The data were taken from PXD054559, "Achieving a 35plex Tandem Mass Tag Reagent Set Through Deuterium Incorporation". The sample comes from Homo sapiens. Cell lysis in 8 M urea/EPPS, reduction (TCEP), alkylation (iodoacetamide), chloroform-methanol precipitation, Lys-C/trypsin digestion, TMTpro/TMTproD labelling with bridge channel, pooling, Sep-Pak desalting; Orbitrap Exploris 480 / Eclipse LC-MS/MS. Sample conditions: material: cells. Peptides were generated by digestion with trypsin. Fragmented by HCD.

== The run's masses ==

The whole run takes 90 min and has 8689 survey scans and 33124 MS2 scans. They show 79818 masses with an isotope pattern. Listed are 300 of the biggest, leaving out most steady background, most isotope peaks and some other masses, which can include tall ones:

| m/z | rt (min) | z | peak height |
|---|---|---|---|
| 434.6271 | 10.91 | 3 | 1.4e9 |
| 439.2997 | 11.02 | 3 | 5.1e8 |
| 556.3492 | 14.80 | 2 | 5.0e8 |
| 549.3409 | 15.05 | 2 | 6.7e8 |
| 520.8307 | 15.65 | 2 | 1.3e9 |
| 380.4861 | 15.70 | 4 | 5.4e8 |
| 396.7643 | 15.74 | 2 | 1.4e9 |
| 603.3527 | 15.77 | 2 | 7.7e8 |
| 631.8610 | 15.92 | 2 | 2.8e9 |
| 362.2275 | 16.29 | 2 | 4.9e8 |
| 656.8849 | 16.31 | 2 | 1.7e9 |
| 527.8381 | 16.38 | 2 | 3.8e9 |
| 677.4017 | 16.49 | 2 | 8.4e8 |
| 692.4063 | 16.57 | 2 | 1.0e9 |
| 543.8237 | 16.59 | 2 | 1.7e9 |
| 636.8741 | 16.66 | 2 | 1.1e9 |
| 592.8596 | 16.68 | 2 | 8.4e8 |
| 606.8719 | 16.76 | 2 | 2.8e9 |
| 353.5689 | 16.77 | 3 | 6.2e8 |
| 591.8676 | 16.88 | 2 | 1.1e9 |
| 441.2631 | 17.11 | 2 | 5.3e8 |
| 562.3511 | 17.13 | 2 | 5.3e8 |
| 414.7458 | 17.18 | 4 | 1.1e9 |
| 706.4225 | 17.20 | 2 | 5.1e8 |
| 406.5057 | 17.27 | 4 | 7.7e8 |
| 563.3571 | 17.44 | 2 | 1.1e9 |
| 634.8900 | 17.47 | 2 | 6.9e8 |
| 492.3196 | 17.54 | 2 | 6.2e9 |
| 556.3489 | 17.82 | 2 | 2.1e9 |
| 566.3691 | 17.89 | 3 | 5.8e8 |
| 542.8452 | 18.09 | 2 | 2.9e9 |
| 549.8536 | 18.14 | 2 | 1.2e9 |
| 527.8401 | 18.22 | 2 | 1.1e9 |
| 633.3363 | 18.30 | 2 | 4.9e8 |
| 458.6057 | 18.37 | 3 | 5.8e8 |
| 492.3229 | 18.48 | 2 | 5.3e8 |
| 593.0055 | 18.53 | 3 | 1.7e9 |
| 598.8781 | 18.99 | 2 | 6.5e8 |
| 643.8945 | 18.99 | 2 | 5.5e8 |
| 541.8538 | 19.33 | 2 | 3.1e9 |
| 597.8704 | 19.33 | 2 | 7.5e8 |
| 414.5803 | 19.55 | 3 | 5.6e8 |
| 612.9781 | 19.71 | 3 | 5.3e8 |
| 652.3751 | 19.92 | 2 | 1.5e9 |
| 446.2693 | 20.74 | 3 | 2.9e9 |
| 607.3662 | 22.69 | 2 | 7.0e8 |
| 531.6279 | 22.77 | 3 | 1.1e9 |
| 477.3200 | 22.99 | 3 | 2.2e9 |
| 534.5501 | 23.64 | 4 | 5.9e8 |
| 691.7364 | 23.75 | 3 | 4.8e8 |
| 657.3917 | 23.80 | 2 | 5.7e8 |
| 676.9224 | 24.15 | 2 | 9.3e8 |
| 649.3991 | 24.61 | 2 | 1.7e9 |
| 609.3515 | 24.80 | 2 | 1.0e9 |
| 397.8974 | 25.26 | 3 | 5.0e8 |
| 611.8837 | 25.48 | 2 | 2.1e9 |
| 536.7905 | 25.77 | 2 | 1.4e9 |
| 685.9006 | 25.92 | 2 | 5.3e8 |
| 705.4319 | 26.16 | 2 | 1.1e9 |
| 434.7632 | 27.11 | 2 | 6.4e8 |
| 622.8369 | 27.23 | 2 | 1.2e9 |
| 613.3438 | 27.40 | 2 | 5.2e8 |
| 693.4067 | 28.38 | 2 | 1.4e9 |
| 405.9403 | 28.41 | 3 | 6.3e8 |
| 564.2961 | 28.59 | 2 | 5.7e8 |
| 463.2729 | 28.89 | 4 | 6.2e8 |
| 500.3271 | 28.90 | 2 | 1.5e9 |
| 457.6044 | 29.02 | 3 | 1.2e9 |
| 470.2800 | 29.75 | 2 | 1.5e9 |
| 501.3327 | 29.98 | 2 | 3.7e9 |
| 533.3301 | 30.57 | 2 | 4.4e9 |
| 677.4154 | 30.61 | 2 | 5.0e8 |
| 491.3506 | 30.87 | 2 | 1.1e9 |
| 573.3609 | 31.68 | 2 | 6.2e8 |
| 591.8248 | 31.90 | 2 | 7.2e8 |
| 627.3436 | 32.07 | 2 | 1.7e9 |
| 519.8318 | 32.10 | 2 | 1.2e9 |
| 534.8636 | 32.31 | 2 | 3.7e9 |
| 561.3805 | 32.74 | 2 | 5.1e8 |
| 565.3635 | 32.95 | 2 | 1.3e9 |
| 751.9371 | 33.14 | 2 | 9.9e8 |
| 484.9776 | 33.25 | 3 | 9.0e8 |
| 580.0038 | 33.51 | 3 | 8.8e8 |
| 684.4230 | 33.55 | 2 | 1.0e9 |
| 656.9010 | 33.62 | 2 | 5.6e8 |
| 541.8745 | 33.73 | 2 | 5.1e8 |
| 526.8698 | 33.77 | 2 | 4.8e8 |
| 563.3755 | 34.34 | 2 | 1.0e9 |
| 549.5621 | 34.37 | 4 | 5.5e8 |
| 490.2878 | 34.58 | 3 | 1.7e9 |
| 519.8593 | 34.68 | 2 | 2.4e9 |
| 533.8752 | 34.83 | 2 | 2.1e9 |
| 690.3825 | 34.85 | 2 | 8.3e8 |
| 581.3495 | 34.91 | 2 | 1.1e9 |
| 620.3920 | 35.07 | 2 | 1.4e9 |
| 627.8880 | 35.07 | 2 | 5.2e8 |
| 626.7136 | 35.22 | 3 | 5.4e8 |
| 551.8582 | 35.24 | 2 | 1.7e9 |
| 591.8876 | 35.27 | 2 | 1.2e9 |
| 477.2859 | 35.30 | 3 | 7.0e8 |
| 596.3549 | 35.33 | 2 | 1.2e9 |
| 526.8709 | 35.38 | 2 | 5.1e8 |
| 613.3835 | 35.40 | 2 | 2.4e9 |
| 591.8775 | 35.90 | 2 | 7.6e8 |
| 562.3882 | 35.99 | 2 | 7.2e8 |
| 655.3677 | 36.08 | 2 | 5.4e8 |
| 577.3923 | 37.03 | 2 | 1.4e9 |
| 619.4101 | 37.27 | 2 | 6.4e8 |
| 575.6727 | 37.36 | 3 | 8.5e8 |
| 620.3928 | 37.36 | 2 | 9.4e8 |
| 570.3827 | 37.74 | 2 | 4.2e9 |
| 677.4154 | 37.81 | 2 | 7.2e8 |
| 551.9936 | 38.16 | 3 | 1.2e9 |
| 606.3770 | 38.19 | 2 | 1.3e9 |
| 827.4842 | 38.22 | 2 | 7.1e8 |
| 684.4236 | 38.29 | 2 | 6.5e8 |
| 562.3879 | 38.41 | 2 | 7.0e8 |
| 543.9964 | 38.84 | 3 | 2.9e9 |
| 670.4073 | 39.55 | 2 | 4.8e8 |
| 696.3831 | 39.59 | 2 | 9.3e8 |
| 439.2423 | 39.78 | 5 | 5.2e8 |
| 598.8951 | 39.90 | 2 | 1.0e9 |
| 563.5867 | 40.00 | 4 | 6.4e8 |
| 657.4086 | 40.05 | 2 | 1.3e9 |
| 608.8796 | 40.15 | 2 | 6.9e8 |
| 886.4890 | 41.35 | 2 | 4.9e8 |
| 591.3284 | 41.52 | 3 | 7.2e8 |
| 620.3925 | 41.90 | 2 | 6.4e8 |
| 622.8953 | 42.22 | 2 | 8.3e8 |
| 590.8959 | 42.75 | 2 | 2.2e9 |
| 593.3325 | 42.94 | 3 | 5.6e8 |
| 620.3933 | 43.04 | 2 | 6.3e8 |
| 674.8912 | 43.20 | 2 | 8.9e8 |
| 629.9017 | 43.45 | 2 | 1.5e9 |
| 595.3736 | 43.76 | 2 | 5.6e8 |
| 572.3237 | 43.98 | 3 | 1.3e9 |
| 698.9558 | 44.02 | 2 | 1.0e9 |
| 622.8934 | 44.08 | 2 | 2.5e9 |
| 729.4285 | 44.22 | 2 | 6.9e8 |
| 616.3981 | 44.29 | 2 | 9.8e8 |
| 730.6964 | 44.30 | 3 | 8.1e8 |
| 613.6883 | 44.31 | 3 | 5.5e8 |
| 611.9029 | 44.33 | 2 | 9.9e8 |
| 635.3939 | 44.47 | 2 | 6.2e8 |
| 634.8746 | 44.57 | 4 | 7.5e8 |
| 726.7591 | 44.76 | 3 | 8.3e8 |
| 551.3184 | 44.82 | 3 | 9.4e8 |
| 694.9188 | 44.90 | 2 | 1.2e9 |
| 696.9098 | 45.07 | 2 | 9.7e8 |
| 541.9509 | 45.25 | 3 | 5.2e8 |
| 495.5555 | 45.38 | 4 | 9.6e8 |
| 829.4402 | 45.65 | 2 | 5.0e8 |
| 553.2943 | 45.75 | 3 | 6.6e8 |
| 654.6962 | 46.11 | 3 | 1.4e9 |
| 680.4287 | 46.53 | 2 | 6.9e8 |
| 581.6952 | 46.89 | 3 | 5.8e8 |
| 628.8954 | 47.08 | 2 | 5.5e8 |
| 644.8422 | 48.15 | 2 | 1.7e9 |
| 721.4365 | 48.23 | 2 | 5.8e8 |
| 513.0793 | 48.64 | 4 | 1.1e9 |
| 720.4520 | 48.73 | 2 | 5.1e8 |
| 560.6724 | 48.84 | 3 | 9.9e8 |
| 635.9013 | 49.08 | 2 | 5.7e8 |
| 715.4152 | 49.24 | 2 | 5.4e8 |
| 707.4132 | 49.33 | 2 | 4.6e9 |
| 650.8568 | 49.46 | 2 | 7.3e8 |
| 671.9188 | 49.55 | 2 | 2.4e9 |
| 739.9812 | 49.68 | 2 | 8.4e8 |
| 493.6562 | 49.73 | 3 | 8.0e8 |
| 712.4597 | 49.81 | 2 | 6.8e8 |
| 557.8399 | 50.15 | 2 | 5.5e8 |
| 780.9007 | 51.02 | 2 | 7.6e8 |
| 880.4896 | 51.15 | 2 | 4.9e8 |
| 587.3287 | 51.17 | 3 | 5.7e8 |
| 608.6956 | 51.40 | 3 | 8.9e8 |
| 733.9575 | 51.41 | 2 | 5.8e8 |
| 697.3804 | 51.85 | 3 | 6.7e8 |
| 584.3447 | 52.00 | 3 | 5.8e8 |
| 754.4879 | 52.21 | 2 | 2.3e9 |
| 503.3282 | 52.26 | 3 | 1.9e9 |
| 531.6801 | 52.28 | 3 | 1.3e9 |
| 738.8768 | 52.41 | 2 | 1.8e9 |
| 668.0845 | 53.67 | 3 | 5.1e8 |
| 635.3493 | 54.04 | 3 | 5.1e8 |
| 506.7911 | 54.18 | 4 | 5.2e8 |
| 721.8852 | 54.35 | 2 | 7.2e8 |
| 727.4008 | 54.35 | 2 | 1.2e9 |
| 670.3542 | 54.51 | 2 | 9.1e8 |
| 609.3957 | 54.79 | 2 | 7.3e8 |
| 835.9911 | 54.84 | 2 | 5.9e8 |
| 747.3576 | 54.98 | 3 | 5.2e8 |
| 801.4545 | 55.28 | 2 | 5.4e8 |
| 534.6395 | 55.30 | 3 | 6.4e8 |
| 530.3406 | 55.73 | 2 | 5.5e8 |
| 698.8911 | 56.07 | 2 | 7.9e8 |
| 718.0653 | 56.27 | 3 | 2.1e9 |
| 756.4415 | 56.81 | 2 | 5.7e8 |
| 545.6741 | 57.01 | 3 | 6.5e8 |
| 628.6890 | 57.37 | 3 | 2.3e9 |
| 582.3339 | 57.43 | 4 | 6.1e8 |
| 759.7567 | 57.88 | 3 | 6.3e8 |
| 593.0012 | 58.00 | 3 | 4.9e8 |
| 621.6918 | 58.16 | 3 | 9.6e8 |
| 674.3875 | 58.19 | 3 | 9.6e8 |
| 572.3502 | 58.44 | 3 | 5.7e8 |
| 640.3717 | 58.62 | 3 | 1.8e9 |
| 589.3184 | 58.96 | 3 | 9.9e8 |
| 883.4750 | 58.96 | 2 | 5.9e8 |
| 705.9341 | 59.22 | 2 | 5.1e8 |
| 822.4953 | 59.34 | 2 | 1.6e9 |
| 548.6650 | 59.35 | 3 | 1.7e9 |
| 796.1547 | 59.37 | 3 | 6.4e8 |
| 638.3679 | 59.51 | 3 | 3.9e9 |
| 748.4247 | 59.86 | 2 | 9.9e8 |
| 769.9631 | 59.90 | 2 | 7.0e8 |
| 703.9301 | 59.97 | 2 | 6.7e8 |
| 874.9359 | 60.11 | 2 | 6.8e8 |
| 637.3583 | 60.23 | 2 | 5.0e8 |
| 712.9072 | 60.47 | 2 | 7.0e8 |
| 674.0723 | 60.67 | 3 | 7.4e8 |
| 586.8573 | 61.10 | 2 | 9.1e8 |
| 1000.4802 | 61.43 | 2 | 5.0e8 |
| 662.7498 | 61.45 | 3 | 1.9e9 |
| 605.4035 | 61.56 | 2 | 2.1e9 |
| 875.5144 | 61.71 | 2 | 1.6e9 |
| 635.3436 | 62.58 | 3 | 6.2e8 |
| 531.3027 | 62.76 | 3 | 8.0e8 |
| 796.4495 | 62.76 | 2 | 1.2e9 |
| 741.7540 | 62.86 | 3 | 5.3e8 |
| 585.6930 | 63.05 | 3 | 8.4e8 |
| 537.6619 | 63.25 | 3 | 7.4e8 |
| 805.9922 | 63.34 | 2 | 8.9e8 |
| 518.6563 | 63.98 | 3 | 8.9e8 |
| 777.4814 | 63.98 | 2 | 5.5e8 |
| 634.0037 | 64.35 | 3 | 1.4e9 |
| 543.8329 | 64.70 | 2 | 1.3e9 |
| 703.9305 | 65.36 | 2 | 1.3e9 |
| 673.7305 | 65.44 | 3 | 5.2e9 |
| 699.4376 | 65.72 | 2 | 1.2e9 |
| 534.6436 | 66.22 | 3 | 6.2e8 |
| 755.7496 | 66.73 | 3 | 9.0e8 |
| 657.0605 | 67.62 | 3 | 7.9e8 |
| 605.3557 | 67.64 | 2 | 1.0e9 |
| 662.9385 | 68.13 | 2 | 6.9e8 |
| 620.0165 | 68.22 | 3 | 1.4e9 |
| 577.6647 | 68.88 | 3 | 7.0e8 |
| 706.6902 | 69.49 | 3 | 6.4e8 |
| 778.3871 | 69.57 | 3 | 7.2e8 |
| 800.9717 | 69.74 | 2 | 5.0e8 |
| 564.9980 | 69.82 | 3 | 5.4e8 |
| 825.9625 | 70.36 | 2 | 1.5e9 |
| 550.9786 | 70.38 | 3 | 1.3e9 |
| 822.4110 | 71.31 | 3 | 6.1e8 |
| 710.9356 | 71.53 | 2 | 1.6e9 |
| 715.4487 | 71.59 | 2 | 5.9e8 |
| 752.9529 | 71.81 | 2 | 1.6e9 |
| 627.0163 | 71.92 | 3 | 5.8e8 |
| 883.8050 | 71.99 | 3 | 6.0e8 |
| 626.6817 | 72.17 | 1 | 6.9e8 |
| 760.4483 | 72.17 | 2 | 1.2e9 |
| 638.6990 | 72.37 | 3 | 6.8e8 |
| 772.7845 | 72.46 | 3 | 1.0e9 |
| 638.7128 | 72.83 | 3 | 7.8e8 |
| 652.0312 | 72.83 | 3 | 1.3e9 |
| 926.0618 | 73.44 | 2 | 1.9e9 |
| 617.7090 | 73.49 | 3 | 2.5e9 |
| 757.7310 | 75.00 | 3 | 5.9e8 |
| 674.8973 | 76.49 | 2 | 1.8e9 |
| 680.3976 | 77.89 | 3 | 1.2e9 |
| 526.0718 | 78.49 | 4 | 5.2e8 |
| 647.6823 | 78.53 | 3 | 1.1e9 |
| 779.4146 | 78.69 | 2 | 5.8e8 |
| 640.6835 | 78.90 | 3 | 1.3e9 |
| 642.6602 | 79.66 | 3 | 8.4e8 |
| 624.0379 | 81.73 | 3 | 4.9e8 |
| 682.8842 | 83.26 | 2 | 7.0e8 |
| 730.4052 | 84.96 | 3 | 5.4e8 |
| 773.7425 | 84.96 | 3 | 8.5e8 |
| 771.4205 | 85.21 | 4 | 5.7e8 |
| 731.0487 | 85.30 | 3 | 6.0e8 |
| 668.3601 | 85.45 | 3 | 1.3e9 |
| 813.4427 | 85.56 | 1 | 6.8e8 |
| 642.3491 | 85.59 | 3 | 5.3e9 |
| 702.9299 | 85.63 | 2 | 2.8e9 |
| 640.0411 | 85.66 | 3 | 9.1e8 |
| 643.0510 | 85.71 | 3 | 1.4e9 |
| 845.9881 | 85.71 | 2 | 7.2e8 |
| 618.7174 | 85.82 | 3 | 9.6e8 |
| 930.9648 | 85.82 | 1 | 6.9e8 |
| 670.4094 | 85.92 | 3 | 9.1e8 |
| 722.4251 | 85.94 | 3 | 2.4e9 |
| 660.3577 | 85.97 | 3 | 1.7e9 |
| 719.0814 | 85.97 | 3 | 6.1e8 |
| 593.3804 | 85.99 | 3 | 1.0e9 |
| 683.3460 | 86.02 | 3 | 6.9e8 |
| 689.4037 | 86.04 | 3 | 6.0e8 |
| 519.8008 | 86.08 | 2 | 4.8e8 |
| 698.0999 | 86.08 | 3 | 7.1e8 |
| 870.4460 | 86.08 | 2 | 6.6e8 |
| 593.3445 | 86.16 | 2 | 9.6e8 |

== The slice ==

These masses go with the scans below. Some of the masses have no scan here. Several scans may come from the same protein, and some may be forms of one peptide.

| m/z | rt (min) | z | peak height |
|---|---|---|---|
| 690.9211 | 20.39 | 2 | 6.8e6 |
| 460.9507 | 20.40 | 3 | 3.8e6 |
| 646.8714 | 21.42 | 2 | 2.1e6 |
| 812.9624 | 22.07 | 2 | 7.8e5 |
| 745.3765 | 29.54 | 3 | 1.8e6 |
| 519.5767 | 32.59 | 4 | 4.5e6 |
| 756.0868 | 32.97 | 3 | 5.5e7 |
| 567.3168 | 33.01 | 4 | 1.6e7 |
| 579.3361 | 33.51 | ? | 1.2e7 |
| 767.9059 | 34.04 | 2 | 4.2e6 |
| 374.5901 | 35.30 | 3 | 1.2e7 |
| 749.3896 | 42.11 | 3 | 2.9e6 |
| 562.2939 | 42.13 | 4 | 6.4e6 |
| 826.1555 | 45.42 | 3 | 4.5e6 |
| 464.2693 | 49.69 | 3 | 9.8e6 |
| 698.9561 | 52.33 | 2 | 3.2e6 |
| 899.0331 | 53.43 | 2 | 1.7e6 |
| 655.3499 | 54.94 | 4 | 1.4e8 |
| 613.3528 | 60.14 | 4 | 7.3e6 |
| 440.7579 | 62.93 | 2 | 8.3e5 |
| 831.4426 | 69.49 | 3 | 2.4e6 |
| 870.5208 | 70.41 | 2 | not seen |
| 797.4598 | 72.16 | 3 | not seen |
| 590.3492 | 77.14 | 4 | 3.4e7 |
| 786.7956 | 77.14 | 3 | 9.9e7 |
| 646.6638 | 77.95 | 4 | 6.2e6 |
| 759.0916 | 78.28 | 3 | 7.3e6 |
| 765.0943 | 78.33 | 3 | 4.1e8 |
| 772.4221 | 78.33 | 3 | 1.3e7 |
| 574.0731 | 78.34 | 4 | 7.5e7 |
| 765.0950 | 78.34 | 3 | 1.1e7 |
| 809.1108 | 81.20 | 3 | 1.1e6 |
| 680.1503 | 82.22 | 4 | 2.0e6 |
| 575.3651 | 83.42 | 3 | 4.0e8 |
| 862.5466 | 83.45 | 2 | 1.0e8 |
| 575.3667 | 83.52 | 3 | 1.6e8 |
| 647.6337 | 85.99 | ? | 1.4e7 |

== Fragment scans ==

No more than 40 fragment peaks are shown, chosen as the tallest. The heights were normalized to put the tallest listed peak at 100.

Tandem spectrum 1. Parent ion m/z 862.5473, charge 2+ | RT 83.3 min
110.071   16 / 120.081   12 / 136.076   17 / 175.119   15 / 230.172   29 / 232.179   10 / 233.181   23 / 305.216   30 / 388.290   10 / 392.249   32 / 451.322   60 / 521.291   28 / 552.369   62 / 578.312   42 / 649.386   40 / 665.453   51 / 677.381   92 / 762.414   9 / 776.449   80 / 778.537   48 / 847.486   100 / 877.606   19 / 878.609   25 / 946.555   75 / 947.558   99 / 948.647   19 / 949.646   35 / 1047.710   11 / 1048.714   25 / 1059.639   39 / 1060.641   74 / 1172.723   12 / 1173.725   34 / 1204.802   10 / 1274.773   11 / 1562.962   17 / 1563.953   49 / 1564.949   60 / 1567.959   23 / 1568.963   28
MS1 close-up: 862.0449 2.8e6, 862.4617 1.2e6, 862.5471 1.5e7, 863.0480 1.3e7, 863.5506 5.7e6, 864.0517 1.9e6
Hits:
1. (tmtpro)-SEGVVAVLLTK(tmtpro): 99%
Peak labels: whole tag = 305.22, b1 = 392.25, y1 = 451.32, b2 = 521.29, y2 = 552.37, b3 = 578.31, a4 = 649.39, y3 = 665.45, b4 = 677.38, b5 = 776.45, y4 = 778.54, b6 = 847.49, y5 = 877.61, b7 = 946.56, y6 = 948.65, y7 = 1047.71, b8 = 1059.64, b9 = 1172.72

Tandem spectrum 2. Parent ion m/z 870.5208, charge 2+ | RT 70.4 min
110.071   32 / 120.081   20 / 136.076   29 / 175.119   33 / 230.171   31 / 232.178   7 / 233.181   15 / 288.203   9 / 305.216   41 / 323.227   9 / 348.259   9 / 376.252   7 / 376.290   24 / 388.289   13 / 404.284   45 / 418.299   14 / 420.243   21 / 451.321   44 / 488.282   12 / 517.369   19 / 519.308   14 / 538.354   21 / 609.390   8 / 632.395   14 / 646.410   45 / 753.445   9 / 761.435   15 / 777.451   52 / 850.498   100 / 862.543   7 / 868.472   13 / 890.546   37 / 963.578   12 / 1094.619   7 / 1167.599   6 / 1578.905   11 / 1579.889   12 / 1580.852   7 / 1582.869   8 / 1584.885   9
Hits:
1. (tmtpro)-VLEMLPGSASK(tmtpro): 90%
Peak labels: whole tag = 305.22, a1 = 376.29, b1 = 404.28, y1 = 451.32, b2 = 517.37, y2 = 538.35, y3 = 609.39, b3 = 646.41, y5 = 753.45, b4 = 777.45, y6 = 850.50, y7 = 963.58, y8 = 1094.62

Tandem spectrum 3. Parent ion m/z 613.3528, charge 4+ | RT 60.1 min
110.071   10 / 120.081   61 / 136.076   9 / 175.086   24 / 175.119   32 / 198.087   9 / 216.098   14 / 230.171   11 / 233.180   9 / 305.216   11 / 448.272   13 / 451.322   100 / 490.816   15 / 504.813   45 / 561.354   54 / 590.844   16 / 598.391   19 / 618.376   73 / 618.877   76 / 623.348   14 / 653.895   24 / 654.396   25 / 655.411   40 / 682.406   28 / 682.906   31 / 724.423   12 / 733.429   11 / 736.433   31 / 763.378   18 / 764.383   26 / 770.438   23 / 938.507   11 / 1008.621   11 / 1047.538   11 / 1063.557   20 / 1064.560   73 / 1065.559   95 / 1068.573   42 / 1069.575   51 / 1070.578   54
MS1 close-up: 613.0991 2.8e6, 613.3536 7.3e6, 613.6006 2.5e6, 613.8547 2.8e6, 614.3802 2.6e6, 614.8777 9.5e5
Hits:
1. (tmtpro)-RVYATILNAGTNTDGFK(tmtpro) selected as M+1: 98%
Peak labels: imm. F = 120.08, imm. Y = 136.08, int(TN-18) = 198.09, int(TN) = 216.10, whole tag = 305.22, b5^2 = 448.27, y1 = 451.32, b6^2 = 504.81, b7^2 = 561.35, y2 = 598.39, b8^2 = 618.38, b8^2 M+1 = 618.88, b9^2 = 653.90, b9^2 M+1 = 654.40, y3 = 655.41, b10^2 = 682.41, b10^2 M+1 = 682.91, b11-17^2 = 724.42, y4 = 770.44, b6 = 1008.62, y7-18 = 1068.57, y7-18 M+1 = 1069.58, y7-18 M+2 = 1070.58

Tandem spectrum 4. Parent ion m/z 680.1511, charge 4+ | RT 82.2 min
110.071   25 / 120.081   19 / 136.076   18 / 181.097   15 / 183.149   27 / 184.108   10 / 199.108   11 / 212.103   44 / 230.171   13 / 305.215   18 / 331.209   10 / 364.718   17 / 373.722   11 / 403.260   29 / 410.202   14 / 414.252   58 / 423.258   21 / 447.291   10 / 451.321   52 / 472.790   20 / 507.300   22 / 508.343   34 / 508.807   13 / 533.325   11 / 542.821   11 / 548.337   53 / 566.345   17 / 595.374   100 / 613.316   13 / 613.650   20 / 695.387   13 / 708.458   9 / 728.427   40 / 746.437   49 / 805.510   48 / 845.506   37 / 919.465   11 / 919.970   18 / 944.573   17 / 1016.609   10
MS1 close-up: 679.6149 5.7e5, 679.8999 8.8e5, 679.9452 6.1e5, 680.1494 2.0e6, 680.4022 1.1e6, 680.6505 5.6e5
Hits:
1. (tmtpro)-AATPTVVSATSLVPTPNPISGK(tmtpro) selected as M+1: 99%
Peak labels: int(TP-18) = 181.10, int(PN-28) = 184.11, int(TP) = 199.11, int(PN) = 212.10, whole tag = 305.22, y5^2 = 403.26, int(PTPN) = 410.20, b2 = 447.29, y1 = 451.32, y2 = 508.34, y7^2 = 508.81, b3 = 548.34, y3 = 595.37, y4 = 708.46, b5-18 = 728.43, b5 = 746.44, y5 = 805.51, b6 = 845.51, b7 = 944.57, y7 = 1016.61

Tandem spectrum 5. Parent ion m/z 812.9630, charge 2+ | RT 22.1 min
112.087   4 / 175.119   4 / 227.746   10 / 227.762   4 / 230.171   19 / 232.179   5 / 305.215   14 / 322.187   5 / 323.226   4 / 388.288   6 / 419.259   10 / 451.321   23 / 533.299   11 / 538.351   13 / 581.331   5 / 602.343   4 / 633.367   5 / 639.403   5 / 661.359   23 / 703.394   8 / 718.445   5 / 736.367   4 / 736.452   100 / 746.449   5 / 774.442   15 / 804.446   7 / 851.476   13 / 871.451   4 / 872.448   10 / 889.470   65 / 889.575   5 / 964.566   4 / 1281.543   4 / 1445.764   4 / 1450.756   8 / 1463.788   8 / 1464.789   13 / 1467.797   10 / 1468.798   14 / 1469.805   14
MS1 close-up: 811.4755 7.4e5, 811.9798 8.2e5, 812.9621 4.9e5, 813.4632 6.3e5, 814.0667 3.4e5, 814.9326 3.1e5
Hits:
1. (tmtpro)-NNQLDPTSK(tmtpro): 99%
Peak labels: whole tag = 305.22, b1 = 419.26, y1 = 451.32, b2 = 533.30, y2 = 538.35, a3 = 633.37, y3 = 639.40, b3 = 661.36, y4-18 = 718.45, y4 = 736.45, a4 = 746.45, b4 = 774.44, p-17^2 = 804.45, y5 = 851.48, b5-18 = 871.45, b5-17 = 872.45, b5 = 889.47, y6 = 964.57

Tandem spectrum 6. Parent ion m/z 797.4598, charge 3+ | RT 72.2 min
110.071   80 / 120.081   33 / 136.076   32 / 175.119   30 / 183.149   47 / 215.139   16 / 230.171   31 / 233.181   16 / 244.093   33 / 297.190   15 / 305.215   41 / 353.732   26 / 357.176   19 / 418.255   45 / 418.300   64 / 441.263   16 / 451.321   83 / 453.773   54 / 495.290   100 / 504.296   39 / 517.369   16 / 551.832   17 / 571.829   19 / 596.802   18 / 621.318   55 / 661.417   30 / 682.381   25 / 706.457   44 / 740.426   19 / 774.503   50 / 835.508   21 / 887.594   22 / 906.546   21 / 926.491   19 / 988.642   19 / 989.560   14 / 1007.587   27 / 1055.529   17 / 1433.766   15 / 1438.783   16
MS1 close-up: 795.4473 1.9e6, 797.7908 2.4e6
Hits:
1. (tmtpro)-IVSGIITPIHEQW(diox)EK(tmtpro): 85%
2. none of these: 15%
Peak labels: imm. H = 110.07, whole tag = 305.22, b1 = 418.30, y1 = 451.32, b2 = 517.37, y6^2 = 596.80, b4 = 661.42, b5 = 774.50, b6 = 887.59, y4 = 926.49, b7 = 988.64, y5 = 1055.53

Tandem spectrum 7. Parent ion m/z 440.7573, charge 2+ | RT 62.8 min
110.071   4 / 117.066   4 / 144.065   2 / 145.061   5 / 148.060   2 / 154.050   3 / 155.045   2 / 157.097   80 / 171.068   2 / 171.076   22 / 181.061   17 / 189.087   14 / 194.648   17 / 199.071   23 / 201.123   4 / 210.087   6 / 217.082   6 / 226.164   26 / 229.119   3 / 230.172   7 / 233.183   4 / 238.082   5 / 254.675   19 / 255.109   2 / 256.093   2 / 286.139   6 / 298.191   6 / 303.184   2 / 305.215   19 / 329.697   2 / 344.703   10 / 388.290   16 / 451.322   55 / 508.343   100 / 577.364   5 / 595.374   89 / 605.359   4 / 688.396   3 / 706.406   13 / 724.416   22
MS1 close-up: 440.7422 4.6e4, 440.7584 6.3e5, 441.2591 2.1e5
Hits: unknown

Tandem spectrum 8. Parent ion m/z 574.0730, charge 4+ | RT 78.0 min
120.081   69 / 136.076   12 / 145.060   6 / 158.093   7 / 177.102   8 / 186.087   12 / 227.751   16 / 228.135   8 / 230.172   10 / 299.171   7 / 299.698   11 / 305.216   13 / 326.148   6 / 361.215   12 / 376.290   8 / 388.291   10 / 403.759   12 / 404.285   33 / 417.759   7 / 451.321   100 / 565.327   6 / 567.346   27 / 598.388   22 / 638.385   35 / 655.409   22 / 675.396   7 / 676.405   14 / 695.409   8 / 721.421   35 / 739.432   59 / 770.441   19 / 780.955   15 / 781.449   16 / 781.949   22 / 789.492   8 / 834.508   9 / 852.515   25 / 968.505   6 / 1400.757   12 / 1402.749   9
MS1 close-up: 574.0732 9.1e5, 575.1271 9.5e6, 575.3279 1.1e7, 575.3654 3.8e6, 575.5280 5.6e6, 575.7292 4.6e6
Hits:
1. (tmtpro)-VYATILNAGTNTDGFK(tmtpro): 99%
Peak labels: imm. F = 120.08, imm. Y = 136.08, int(NA-28) = 158.09, int(NA) = 186.09, int(LN) = 228.14, int(LNA) = 299.17, y2^2 = 299.70, whole tag = 305.22, a1 = 376.29, b1 = 404.29, y1 = 451.32, b2 = 567.35, y2 = 598.39, b3 = 638.39, y3 = 655.41, b4-18 = 721.42, b4 = 739.43, y4 = 770.44, b5-18 = 834.51, b5 = 852.52, y6-17 = 968.51

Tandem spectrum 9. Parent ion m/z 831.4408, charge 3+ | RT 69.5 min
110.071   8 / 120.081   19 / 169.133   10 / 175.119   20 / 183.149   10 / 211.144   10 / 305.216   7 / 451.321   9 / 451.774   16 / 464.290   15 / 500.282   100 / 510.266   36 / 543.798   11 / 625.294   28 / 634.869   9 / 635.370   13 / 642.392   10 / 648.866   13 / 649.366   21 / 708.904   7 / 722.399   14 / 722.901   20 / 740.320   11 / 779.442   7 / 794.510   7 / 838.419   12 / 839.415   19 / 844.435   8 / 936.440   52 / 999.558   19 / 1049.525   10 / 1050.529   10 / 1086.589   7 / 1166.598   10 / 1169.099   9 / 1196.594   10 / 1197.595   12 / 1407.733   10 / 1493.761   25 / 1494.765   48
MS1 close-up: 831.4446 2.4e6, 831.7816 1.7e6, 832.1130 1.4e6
Hits:
1. (tmtpro)-RPTPQDSPIFLPVDDTSFR: 99%
Peak labels: imm. F = 120.08, y1 = 175.12, int(PI-28) = 183.15, int(PI) = 211.14, whole tag = 305.22, b6^2 = 500.28, y4 = 510.27, b7^2 = 543.80, y5 = 625.29, b3-17 = 642.39, b9^2 = 648.87, b9^2 M+1 = 649.37, b10^2 = 722.40, b10^2 M+1 = 722.90, y6 = 740.32, y8 = 936.44, b6 = 999.56, y9 = 1049.53, y9 M+1 = 1050.53, b7 = 1086.59, y10 = 1196.59, y10 M+1 = 1197.60, y13 = 1493.76

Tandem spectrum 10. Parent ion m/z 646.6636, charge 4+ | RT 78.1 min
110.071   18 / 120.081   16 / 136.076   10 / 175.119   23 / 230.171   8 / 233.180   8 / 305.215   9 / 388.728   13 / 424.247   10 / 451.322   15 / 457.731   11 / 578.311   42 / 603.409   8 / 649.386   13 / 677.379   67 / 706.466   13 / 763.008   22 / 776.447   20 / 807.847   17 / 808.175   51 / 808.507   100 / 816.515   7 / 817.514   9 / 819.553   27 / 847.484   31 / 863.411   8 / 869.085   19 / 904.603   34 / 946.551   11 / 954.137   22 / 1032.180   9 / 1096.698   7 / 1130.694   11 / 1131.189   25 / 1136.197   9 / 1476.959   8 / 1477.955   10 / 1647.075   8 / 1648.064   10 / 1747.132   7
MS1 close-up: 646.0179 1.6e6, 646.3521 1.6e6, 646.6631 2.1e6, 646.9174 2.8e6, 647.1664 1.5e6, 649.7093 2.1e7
Relative to scan 1, the neutral mass is about 859.55 Da heavier. Shared peaks include that scan's b3, b4, b5, b6 and b7.
Hits:
1. (tmtpro)-SEGVVAVLLTK(tmtpro)K(tmtpro)SLAR: 99%
Peak labels: y1 = 175.12, whole tag = 305.22, b3 = 578.31, y11^3 = 603.41, a4 = 649.39, b4 = 677.38, y7^2 = 706.47, y8^2 = 763.01, b5 = 776.45, y9^2 = 819.55, b6 = 847.48, y10^2 = 869.09, y11^2 = 904.60, b7 = 946.55, y12^2 = 954.14, y14^2 = 1032.18, y15^2 = 1096.70

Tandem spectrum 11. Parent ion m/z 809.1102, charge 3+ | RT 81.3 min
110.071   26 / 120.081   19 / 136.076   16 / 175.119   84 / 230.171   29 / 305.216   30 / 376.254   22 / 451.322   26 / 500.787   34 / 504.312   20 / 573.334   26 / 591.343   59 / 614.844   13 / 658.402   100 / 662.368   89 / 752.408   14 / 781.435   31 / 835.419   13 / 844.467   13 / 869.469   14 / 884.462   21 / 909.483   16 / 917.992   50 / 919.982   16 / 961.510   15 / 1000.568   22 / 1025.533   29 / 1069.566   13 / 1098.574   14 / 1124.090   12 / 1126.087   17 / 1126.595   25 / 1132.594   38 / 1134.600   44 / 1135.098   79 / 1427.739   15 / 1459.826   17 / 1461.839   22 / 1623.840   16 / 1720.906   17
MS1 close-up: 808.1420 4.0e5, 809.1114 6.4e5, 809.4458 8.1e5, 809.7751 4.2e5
Hits:
1. (tmtpro)-AGASPPPVSELDRADAWLLR: 99%
Peak labels: y1 = 175.12, whole tag = 305.22, b1 = 376.25, y8^2 = 500.79, b3 = 504.31, b4-18 = 573.33, b4 = 591.34, y10^2 = 614.84, y5 = 658.40, y7 = 844.47, y15^2 = 869.47, b15^2 = 884.46, y16-17^2 = 909.48, y16^2 = 917.99, b16^2 = 919.98, y17^2 = 961.51, y8 = 1000.57, y19^2 = 1025.53, b18^2 = 1069.57, y9-17 = 1098.57, y12-17 = 1427.74, y14-17 = 1623.84, y15-17 = 1720.91

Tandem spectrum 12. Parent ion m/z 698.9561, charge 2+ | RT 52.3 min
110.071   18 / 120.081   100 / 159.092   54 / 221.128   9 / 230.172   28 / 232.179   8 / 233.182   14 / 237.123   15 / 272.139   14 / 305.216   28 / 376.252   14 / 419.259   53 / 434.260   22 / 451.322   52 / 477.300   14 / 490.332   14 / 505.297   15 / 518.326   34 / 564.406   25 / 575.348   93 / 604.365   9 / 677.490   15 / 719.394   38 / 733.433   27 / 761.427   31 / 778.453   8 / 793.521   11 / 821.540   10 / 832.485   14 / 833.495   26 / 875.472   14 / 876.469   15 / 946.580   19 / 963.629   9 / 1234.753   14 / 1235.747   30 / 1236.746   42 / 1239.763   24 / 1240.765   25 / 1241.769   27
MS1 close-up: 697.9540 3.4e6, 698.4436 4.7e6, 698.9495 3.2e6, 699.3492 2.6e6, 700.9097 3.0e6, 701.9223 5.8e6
Hits:
1. (tmtpro)-ATVSGLLK(tmtpro): 99%
Peak labels: whole tag = 305.22, b1 = 376.25, y1 = 451.32, b2 = 477.30, y2 = 564.41, y3 = 677.49, y5 = 821.54

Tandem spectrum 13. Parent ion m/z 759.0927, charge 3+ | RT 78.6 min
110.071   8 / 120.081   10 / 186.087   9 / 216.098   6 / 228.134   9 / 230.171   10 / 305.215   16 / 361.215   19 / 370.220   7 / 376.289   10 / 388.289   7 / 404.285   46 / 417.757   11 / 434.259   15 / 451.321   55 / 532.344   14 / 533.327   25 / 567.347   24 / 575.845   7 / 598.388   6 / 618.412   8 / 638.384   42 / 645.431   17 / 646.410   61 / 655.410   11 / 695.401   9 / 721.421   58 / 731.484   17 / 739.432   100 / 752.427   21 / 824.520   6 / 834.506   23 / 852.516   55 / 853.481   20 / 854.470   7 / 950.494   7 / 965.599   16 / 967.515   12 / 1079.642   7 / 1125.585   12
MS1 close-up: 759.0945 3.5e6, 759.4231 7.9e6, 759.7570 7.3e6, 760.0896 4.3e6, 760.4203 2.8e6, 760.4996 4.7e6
Relative to scan 8, this peptide measures about 18.01 Da lighter. The peaks in common include that scan's b1, b2, b3, b4, b5, y1, y2 and y3. Moved by the same mass: scan 8's y4 to 752.43.
Hits:
1. (tmtpro)-VYATILNAGTNTD(-h2o)GFK(tmtpro): 80%
2. (tmtpro)-VYATILNAGTNT(-h2o)DGFK(tmtpro): 5%
Peak labels under the best match: imm. F = 120.08, int(NA) = 186.09, int(TN) = 216.10, int(LN) = 228.13, whole tag = 305.22, a1 = 376.29, b1 = 404.29, y1 = 451.32, b2 = 567.35, y2 = 598.39, b3 = 638.38, y3 = 655.41, b4-18 = 721.42, b4 = 739.43, y4 = 752.43, a5 = 824.52, b5-18 = 834.51, b5 = 852.52, y5 = 853.48, y6-17 = 950.49, b6 = 965.60, y6 = 967.52, b7 = 1079.64, y8 = 1125.59

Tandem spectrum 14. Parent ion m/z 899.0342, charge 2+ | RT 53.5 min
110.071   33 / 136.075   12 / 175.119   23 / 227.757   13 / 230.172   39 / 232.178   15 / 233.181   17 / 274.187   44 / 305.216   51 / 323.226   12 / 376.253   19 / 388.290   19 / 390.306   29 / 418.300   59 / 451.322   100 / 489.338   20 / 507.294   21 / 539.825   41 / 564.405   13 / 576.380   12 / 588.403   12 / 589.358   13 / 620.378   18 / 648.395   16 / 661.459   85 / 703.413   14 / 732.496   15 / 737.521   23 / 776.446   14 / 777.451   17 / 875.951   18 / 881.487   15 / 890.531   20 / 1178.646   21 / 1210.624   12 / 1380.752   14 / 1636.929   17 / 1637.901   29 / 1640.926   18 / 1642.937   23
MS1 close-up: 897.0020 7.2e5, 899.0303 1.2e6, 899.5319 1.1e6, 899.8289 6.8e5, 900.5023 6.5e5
Hits:
1. (tmtpro)-IQTELQETVK(tmtpro): 70%
2. (tmtpro)-LAESSVDLNLK(tmtpro): 5%
3. none of these: 25%
Peak labels under the best match: whole tag = 305.22, a1 = 390.31, b1 = 418.30, y1 = 451.32, b4 = 776.45, p-17^2 = 890.53

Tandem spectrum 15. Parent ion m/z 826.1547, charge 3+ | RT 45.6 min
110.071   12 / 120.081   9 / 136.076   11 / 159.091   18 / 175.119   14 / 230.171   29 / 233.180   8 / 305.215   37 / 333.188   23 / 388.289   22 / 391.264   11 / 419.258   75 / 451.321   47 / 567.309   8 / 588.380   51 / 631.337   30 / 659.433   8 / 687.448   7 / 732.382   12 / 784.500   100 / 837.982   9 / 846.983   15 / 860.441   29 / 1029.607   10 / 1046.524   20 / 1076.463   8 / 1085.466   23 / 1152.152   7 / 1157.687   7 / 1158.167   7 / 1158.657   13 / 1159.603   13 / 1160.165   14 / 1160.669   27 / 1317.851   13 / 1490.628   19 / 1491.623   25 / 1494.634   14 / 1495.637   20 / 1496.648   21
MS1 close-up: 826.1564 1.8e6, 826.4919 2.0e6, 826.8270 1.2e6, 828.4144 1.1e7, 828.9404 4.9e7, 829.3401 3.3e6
Hits:
1. (tmtpro)-NPDTQWITK(tmtpro)PVHK(tmtpro): 99%
Peak labels: imm. H = 110.07, imm. W = 159.09, whole tag = 305.22, a1 = 391.26, b1 = 419.26, y1 = 451.32, y2 = 588.38, b3 = 631.34, y6^2 = 659.43, y3 = 687.45, b4 = 732.38, y4 = 784.50, b9-18^2 = 837.98, b9^2 = 846.98, b5 = 860.44, y12^2 = 1029.61, b6 = 1046.52, b7 = 1159.60, y6 = 1317.85

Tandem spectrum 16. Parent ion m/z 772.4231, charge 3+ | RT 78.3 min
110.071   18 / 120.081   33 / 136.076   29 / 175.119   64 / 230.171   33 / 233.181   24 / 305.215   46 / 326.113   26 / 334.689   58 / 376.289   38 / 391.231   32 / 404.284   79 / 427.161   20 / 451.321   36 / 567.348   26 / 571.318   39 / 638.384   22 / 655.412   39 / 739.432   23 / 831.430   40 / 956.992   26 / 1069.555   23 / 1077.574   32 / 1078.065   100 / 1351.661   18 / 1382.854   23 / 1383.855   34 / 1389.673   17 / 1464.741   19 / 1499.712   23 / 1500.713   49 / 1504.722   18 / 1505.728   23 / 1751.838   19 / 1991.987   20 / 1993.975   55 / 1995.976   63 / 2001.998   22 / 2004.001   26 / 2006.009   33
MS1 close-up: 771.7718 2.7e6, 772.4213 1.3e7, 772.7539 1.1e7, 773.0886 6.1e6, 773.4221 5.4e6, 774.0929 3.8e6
Hits:
1. (tmtpro)-VYATILNAGTNTDGFK(tmtpro) plus a sodium ion in place of a proton (+21.982 Da), site not determined: 40%
2. none of these: 60%
Peak labels: imm. F = 120.08, imm. Y = 136.08, whole tag = 305.22, a1 = 376.29, b1 = 404.28, y1 = 451.32, b2 = 567.35, b3 = 638.38, y3 = 655.41, b4 = 739.43

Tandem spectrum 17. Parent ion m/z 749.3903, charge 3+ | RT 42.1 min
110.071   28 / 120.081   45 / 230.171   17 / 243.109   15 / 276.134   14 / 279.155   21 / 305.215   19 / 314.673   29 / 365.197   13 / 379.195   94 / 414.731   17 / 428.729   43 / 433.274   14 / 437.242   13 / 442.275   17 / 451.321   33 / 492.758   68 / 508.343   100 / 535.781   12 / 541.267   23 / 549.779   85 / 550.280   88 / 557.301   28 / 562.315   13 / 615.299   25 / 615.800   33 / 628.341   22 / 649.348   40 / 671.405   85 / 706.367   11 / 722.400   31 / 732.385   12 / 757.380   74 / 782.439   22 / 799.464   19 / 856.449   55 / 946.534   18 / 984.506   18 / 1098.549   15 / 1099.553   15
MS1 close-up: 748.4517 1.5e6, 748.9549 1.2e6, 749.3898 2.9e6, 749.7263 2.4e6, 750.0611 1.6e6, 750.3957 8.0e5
Hits:
1. (tmtpro)-HDAEVQNMAFQYGK(tmtpro): 99%
Peak labels: imm. H = 110.07, imm. F = 120.08, int(QN) = 243.11, int(FQ) = 276.13, b2^2 = 279.16, whole tag = 305.22, b3^2 = 314.67, b4^2 = 379.20, b5^2 = 428.73, b1 = 442.28, y1 = 451.32, b6^2 = 492.76, y2 = 508.34, b7-17^2 = 541.27, b7^2 = 549.78, b7^2 M+1 = 550.28, b2 = 557.30, b8^2 = 615.30, b8^2 M+1 = 615.80, b3 = 628.34, y3 = 671.41, b4 = 757.38, y4-17 = 782.44, y4 = 799.46, b5 = 856.45, y5 = 946.53, b6 = 984.51, b7 = 1098.55, b7 M+1 = 1099.55

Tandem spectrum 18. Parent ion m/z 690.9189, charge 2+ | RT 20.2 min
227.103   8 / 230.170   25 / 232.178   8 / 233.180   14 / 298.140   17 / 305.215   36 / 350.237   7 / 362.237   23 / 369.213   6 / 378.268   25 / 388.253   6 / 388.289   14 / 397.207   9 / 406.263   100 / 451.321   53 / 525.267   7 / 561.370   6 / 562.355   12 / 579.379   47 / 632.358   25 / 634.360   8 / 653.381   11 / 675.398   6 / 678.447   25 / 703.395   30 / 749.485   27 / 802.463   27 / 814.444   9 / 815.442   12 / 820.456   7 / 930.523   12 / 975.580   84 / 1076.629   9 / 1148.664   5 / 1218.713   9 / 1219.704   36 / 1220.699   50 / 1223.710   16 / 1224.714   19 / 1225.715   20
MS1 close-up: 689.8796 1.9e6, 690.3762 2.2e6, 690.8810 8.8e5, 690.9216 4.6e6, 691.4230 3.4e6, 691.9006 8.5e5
Hits:
1. (tmtpro)-TPEAVQK(tmtpro): 99%
Peak labels: int(PE) = 227.10, int(PEA) = 298.14, whole tag = 305.22, a1 = 378.27, int(PEAV) = 397.21, b1 = 406.26, y1 = 451.32, int(PEAVQ) = 525.27, y2-18 = 561.37, y2-17 = 562.36, y2 = 579.38, b3 = 632.36, a4 = 675.40, y3 = 678.45, b4 = 703.40, y4 = 749.49, b5 = 802.46, b6 = 930.52, y6 = 975.58

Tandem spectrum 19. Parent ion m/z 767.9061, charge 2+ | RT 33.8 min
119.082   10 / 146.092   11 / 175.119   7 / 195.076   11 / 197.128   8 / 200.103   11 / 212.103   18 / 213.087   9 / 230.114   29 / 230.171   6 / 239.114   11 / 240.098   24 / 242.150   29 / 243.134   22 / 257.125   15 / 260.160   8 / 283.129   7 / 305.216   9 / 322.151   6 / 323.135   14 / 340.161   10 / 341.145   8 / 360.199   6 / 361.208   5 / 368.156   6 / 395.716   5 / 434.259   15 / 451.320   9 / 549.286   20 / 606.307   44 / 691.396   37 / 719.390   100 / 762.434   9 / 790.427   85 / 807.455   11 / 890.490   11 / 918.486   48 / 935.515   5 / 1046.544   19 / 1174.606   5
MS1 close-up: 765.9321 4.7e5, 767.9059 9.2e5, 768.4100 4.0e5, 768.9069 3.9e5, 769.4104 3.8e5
Hits:
1. (tmtpro)-EDGLAQQQTQL: 99%
Peak labels: int(AQ) = 200.10, int(QT-18) = 212.10, int(QT) = 230.11, y2-18 = 242.15, y2-17 = 243.13, int(QQ) = 257.13, y2 = 260.16, whole tag = 305.22, y3 = 361.21, b1 = 434.26, b2 = 549.29, b3 = 606.31, a4 = 691.40, b4 = 719.39, a5 = 762.43, b5 = 790.43, a6 = 890.49, b6 = 918.49, b7 = 1046.54, b8 = 1174.61

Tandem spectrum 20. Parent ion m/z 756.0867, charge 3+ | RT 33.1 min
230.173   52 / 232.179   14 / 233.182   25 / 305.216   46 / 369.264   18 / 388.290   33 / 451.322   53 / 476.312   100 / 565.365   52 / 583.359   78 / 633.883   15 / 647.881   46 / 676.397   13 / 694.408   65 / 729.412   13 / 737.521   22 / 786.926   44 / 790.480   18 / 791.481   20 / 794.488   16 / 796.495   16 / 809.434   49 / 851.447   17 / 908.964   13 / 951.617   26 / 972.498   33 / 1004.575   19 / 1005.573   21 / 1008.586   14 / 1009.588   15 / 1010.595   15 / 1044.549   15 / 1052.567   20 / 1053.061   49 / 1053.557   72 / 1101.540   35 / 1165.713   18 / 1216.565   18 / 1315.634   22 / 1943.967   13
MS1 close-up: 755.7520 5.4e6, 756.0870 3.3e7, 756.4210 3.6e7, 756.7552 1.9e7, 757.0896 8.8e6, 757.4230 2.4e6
Hits:
1. (tmtpro)-K(tmtpro)VDVDEYDENK(tmtpro): 99%
Peak labels: whole tag = 305.22, b1^2 = 369.26, y1 = 451.32, b3^2 = 476.31, y2 = 565.37, b5^2 = 583.36, b6^2 = 647.88, y3-18 = 676.40, y3 = 694.41, b7^2 = 729.41, b1 = 737.52, b8^2 = 786.93, y4 = 809.43, b9^2 = 851.45, b3 = 951.62, y5 = 972.50, y6 = 1101.54, b5 = 1165.71, y7 = 1216.57, y8 = 1315.63

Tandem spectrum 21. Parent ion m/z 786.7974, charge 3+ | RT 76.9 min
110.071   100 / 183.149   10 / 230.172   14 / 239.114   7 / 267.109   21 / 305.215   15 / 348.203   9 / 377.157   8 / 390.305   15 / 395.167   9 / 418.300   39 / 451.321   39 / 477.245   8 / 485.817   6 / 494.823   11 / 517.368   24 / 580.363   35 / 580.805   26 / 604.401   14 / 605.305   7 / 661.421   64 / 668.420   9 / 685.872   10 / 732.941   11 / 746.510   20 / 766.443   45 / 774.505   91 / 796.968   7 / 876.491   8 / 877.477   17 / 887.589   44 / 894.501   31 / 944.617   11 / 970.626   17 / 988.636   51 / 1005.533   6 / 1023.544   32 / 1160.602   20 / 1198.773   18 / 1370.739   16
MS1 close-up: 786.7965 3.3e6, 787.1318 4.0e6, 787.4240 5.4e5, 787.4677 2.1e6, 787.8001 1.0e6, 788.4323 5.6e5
Against scan 6, this peptide measures about 31.99 Da lighter. Shared peaks include scan 6's b1, b2, b4, b5, b6, b7 and y1. Moved by the same mass, divided by the ion's charge: scan 6's y4 to 894.50, y5 to 1023.54, y6^2 to 580.81.
Hits:
1. (tmtpro)-IVSGIITPIHEQWEK(tmtpro): 99%
Peak labels: imm. H = 110.07, int(HE-28) = 239.11, int(HE) = 267.11, whole tag = 305.22, int(PIH) = 348.20, int(HEQ-18) = 377.16, a1 = 390.31, int(HEQ) = 395.17, b1 = 418.30, y1 = 451.32, int(PIHE) = 477.25, b2 = 517.37, y2 = 580.36, y6^2 = 580.81, b3 = 604.40, int(PIHEQ) = 605.31, b4 = 661.42, b10^2 = 668.42, y8^2 = 685.87, b11^2 = 732.94, a5 = 746.51, y3 = 766.44, b5 = 774.51, b12^2 = 796.97, y4-18 = 876.49, y4-17 = 877.48, b6 = 887.59, y4 = 894.50, b7-18 = 970.63, b7 = 988.64, y5-18 = 1005.53, y5 = 1023.54, y6 = 1160.60, b9 = 1198.77, y8 = 1370.74

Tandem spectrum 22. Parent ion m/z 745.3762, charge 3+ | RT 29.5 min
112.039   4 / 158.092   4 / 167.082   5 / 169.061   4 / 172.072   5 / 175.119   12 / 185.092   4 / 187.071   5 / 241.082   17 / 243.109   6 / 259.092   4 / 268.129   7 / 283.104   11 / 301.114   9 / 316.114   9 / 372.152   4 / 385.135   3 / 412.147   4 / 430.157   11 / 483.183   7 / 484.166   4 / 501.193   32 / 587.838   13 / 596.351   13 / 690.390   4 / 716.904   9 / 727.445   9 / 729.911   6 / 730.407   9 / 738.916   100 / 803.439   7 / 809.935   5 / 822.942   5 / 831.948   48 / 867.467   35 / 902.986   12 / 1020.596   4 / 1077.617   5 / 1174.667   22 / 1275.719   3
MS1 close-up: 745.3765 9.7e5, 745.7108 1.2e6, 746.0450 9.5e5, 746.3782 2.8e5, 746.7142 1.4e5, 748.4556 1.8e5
Hits:
1. (ac)-SEGNAAGEPSTPGGPRPLLTGAR: 99%
Peak labels: y1-17 = 158.09, int(PS-18) = 167.08, int(EG-18) = 169.06, int(GN) = 172.07, y1 = 175.12, int(PS) = 185.09, int(EG) = 187.07, b2-18 = 241.08, int(GNA) = 243.11, b2 = 259.09, int(EGN-18) = 283.10, int(EGN) = 301.11, b3 = 316.11, int(EGNA) = 372.15, b4-18 = 412.15, b4 = 430.16, b5-18 = 483.18, b5-17 = 484.17, b5 = 501.19, y12-17^2 = 587.84, y12^2 = 596.35, y14^2 = 690.39, y7 = 727.45, y15-18^2 = 729.91, y15-17^2 = 730.41, y15^2 = 738.92, y16^2 = 803.44, y17-18^2 = 822.94, y17^2 = 831.95, y18^2 = 867.47, y19^2 = 902.99, y10-17 = 1020.60, y11-17 = 1077.62, y12-17 = 1174.67, y13-17 = 1275.72

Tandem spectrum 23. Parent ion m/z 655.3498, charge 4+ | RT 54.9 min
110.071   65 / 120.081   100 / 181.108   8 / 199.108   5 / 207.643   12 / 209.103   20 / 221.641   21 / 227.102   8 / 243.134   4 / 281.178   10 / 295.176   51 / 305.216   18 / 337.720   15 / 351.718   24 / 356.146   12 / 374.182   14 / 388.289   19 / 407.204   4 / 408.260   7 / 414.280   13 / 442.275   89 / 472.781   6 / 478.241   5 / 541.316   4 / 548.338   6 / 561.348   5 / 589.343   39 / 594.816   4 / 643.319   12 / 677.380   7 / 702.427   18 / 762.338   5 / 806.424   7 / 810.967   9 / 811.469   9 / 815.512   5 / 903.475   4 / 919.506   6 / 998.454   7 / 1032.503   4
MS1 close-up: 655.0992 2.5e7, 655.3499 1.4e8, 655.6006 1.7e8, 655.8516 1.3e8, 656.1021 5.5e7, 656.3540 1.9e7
Hits:
1. (tmtpro)-HFLLEEDK(tmtpro)PEEPTAHAF: 99%
Peak labels: imm. H = 110.07, imm. F = 120.08, int(AH-28) = 181.11, int(PT) = 199.11, int(AH) = 209.10, b1^2 = 221.64, int(PE) = 227.10, int(LE) = 243.13, b2^2 = 295.18, whole tag = 305.22, b3^2 = 351.72, int(PEE) = 356.15, y3 = 374.18, int(PTAH) = 407.20, b4^2 = 408.26, a1 = 414.28, b1 = 442.28, b5^2 = 472.78, int(PTAHA) = 478.24, int(DK(tmtpro)) = 548.34, a2 = 561.35, b2 = 589.34, b7^2 = 594.82, y6 = 643.32, int(EDK(tmtpro)) = 677.38, b3 = 702.43, int(EEDK(tmtpro)) = 806.42, b8^2 = 810.97, b8^2 M+1 = 811.47, b4 = 815.51, y9 = 998.45

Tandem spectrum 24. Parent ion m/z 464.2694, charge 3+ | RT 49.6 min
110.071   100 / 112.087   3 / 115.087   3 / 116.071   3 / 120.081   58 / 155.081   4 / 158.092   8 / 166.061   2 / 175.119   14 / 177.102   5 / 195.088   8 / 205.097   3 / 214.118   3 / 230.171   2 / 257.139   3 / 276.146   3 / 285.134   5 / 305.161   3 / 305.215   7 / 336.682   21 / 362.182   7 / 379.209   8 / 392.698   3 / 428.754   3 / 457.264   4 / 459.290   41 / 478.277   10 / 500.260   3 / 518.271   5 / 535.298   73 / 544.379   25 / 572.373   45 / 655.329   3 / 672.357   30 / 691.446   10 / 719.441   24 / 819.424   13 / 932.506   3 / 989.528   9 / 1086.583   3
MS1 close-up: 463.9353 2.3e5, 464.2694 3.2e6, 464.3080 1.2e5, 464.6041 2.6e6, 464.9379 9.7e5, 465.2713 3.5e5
Hits:
1. (tmtpro)-PGLFHGVGFR: 99%
Peak labels: imm. H = 110.07, imm. R-17 = 112.09, imm. F = 120.08, y1-17 = 158.09, y1 = 175.12, int(GF-28) = 177.10, int(HG) = 195.09, int(GF) = 205.10, int(GVG) = 214.12, int(FH-28) = 257.14, int(FH) = 285.13, y2-17 = 305.16, whole tag = 305.22, y6^2 = 336.68, y3-17 = 362.18, y3 = 379.21, b5^2 = 428.75, b6^2 = 457.26, b2 = 459.29, y4 = 478.28, y5-17 = 518.27, y5 = 535.30, a3 = 544.38, b3 = 572.37, y6-17 = 655.33, y6 = 672.36, a4 = 691.45, b4 = 719.44, y7 = 819.42, y8 = 932.51, y9 = 989.53

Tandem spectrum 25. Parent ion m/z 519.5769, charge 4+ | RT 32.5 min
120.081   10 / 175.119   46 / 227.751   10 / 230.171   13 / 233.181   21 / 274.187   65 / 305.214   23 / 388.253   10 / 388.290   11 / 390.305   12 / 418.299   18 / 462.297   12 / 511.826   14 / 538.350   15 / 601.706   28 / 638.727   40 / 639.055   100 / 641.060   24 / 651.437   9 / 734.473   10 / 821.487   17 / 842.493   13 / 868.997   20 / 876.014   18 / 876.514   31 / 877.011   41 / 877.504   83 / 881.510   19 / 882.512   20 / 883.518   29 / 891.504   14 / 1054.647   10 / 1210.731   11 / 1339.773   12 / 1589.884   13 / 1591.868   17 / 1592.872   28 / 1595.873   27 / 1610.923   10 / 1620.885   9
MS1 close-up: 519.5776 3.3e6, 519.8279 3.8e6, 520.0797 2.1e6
Hits:
1. (tmtpro)-K(tmtpro)EGVFAK(tmtpro)EVR: 65%
2. none of these: 35%
Peak labels: imm. F = 120.08, y1 = 175.12, y2 = 274.19, whole tag = 305.21, b3^2 = 462.30, b4^2 = 511.83

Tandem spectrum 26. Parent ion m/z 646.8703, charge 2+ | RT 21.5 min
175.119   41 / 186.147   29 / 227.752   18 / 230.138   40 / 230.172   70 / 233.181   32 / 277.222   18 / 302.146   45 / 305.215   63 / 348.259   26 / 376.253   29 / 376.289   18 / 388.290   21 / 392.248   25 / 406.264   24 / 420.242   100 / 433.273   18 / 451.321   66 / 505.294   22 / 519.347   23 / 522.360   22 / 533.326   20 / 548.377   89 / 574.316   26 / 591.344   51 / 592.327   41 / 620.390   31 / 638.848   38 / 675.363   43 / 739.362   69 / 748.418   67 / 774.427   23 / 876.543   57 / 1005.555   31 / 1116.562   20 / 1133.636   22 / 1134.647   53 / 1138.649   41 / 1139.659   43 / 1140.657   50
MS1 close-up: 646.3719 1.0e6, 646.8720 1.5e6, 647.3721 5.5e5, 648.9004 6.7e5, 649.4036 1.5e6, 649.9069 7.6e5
Hits: unknown

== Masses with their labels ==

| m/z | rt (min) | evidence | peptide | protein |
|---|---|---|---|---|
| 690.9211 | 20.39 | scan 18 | (tmtpro)-TPEAVQK(tmtpro) | FASN |
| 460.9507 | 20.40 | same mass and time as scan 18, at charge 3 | (tmtpro)-TPEAVQK(tmtpro) | FASN |
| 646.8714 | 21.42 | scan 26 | unknown | - |
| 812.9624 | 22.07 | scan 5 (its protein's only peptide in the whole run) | (tmtpro)-NNQLDPTSK(tmtpro) | AGK (rests on one peptide) |
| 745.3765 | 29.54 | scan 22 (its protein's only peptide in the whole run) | (ac)-SEGNAAGEPSTPGGPRPLLTGAR | POLR3D (rests on one peptide) |
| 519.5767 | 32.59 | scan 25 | (tmtpro)-K(tmtpro)EGVFAK(tmtpro)EVR (uncertain) | FASN, if the peptide is right |
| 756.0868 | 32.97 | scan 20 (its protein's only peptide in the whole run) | (tmtpro)-K(tmtpro)VDVDEYDENK(tmtpro) | ARPC5 (rests on one peptide) |
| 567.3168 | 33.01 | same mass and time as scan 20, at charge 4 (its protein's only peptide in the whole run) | (tmtpro)-K(tmtpro)VDVDEYDENK(tmtpro) | ARPC5 (rests on one peptide) |
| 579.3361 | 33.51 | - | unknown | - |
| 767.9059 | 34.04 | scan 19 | (tmtpro)-EDGLAQQQTQL | FASN |
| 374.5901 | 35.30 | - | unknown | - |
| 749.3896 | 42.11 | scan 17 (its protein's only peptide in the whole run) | (tmtpro)-HDAEVQNMAFQYGK(tmtpro) | PDSS2 (rests on one peptide) |
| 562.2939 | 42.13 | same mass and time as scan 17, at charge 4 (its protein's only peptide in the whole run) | (tmtpro)-HDAEVQNMAFQYGK(tmtpro) | PDSS2 (rests on one peptide) |
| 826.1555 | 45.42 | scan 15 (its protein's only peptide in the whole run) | (tmtpro)-NPDTQWITK(tmtpro)PVHK(tmtpro) | RPL15 (rests on one peptide) |
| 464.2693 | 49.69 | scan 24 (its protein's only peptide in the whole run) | (tmtpro)-PGLFHGVGFR | GPRASP2 (rests on one peptide) |
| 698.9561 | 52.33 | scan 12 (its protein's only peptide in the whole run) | (tmtpro)-ATVSGLLK(tmtpro) | YEATS2 (or a close relative) (rests on one peptide) |
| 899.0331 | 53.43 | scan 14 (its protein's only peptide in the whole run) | (tmtpro)-IQTELQETVK(tmtpro) (uncertain) | FCHSD2, if the peptide is right (rests on one peptide) |
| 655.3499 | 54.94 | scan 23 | (tmtpro)-HFLLEEDK(tmtpro)PEEPTAHAF | FASN |
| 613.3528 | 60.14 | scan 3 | (tmtpro)-RVYATILNAGTNTDGFK(tmtpro) selected as M+1 | FASN |
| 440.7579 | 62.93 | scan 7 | unknown | - |
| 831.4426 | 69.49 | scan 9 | (tmtpro)-RPTPQDSPIFLPVDDTSFR | FASN |
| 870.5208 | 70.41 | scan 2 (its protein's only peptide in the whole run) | (tmtpro)-VLEMLPGSASK(tmtpro) | RAPGEF1 (rests on one peptide) |
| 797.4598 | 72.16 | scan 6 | (tmtpro)-IVSGIITPIHEQW(diox)EK(tmtpro) | PSMF1 |
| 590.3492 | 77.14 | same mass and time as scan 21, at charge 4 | (tmtpro)-IVSGIITPIHEQWEK(tmtpro) | PSMF1 |
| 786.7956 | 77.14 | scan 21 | (tmtpro)-IVSGIITPIHEQWEK(tmtpro) | PSMF1 |
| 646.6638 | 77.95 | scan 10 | (tmtpro)-SEGVVAVLLTK(tmtpro)K(tmtpro)SLAR | FASN |
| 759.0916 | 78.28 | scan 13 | (tmtpro)-VYATILNAGTNTD(-h2o)GFK(tmtpro) (site uncertain) | FASN |
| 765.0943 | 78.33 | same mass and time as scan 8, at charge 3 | (tmtpro)-VYATILNAGTNTDGFK(tmtpro) | FASN |
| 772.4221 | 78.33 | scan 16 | (tmtpro)-VYATILNAGTNTDGFK(tmtpro), carrying a sodium ion in place of a proton (+21.982 Da) at an undetermined site (only a guess) | FASN, if the peptide is right |
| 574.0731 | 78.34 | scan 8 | (tmtpro)-VYATILNAGTNTDGFK(tmtpro) | FASN |
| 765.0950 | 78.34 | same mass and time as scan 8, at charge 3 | (tmtpro)-VYATILNAGTNTDGFK(tmtpro) | FASN |
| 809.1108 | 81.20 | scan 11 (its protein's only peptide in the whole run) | (tmtpro)-AGASPPPVSELDRADAWLLR | TMEM160 (rests on one peptide) |
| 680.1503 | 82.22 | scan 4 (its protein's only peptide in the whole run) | (tmtpro)-AATPTVVSATSLVPTPNPISGK(tmtpro) selected as M+1 | YEATS2 (rests on one peptide) |
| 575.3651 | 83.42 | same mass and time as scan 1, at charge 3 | (tmtpro)-SEGVVAVLLTK(tmtpro) | FASN |
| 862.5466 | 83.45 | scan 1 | (tmtpro)-SEGVVAVLLTK(tmtpro) | FASN |
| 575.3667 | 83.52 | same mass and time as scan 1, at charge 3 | (tmtpro)-SEGVVAVLLTK(tmtpro) | FASN |
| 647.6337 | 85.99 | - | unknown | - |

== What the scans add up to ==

- Scans 1, 3, 8, 9, 10, 13, 18, 19 and 23: 8 peptides of Fatty acid synthase (FASN, P49327). These scans cover residues 225-257, 430-436, 1405-1423, 1516-1532 and 2207-2217 of its 2511 residues. Scans 16 and 25 may belong here too.
- Scans 4 and 12: 2 peptides of YEATS domain-containing protein 2 (YEATS2, Q9ULM3). These scans cover residues 1007-1036 of its 1422 residues. 1 of the peptides could also come from a close relative.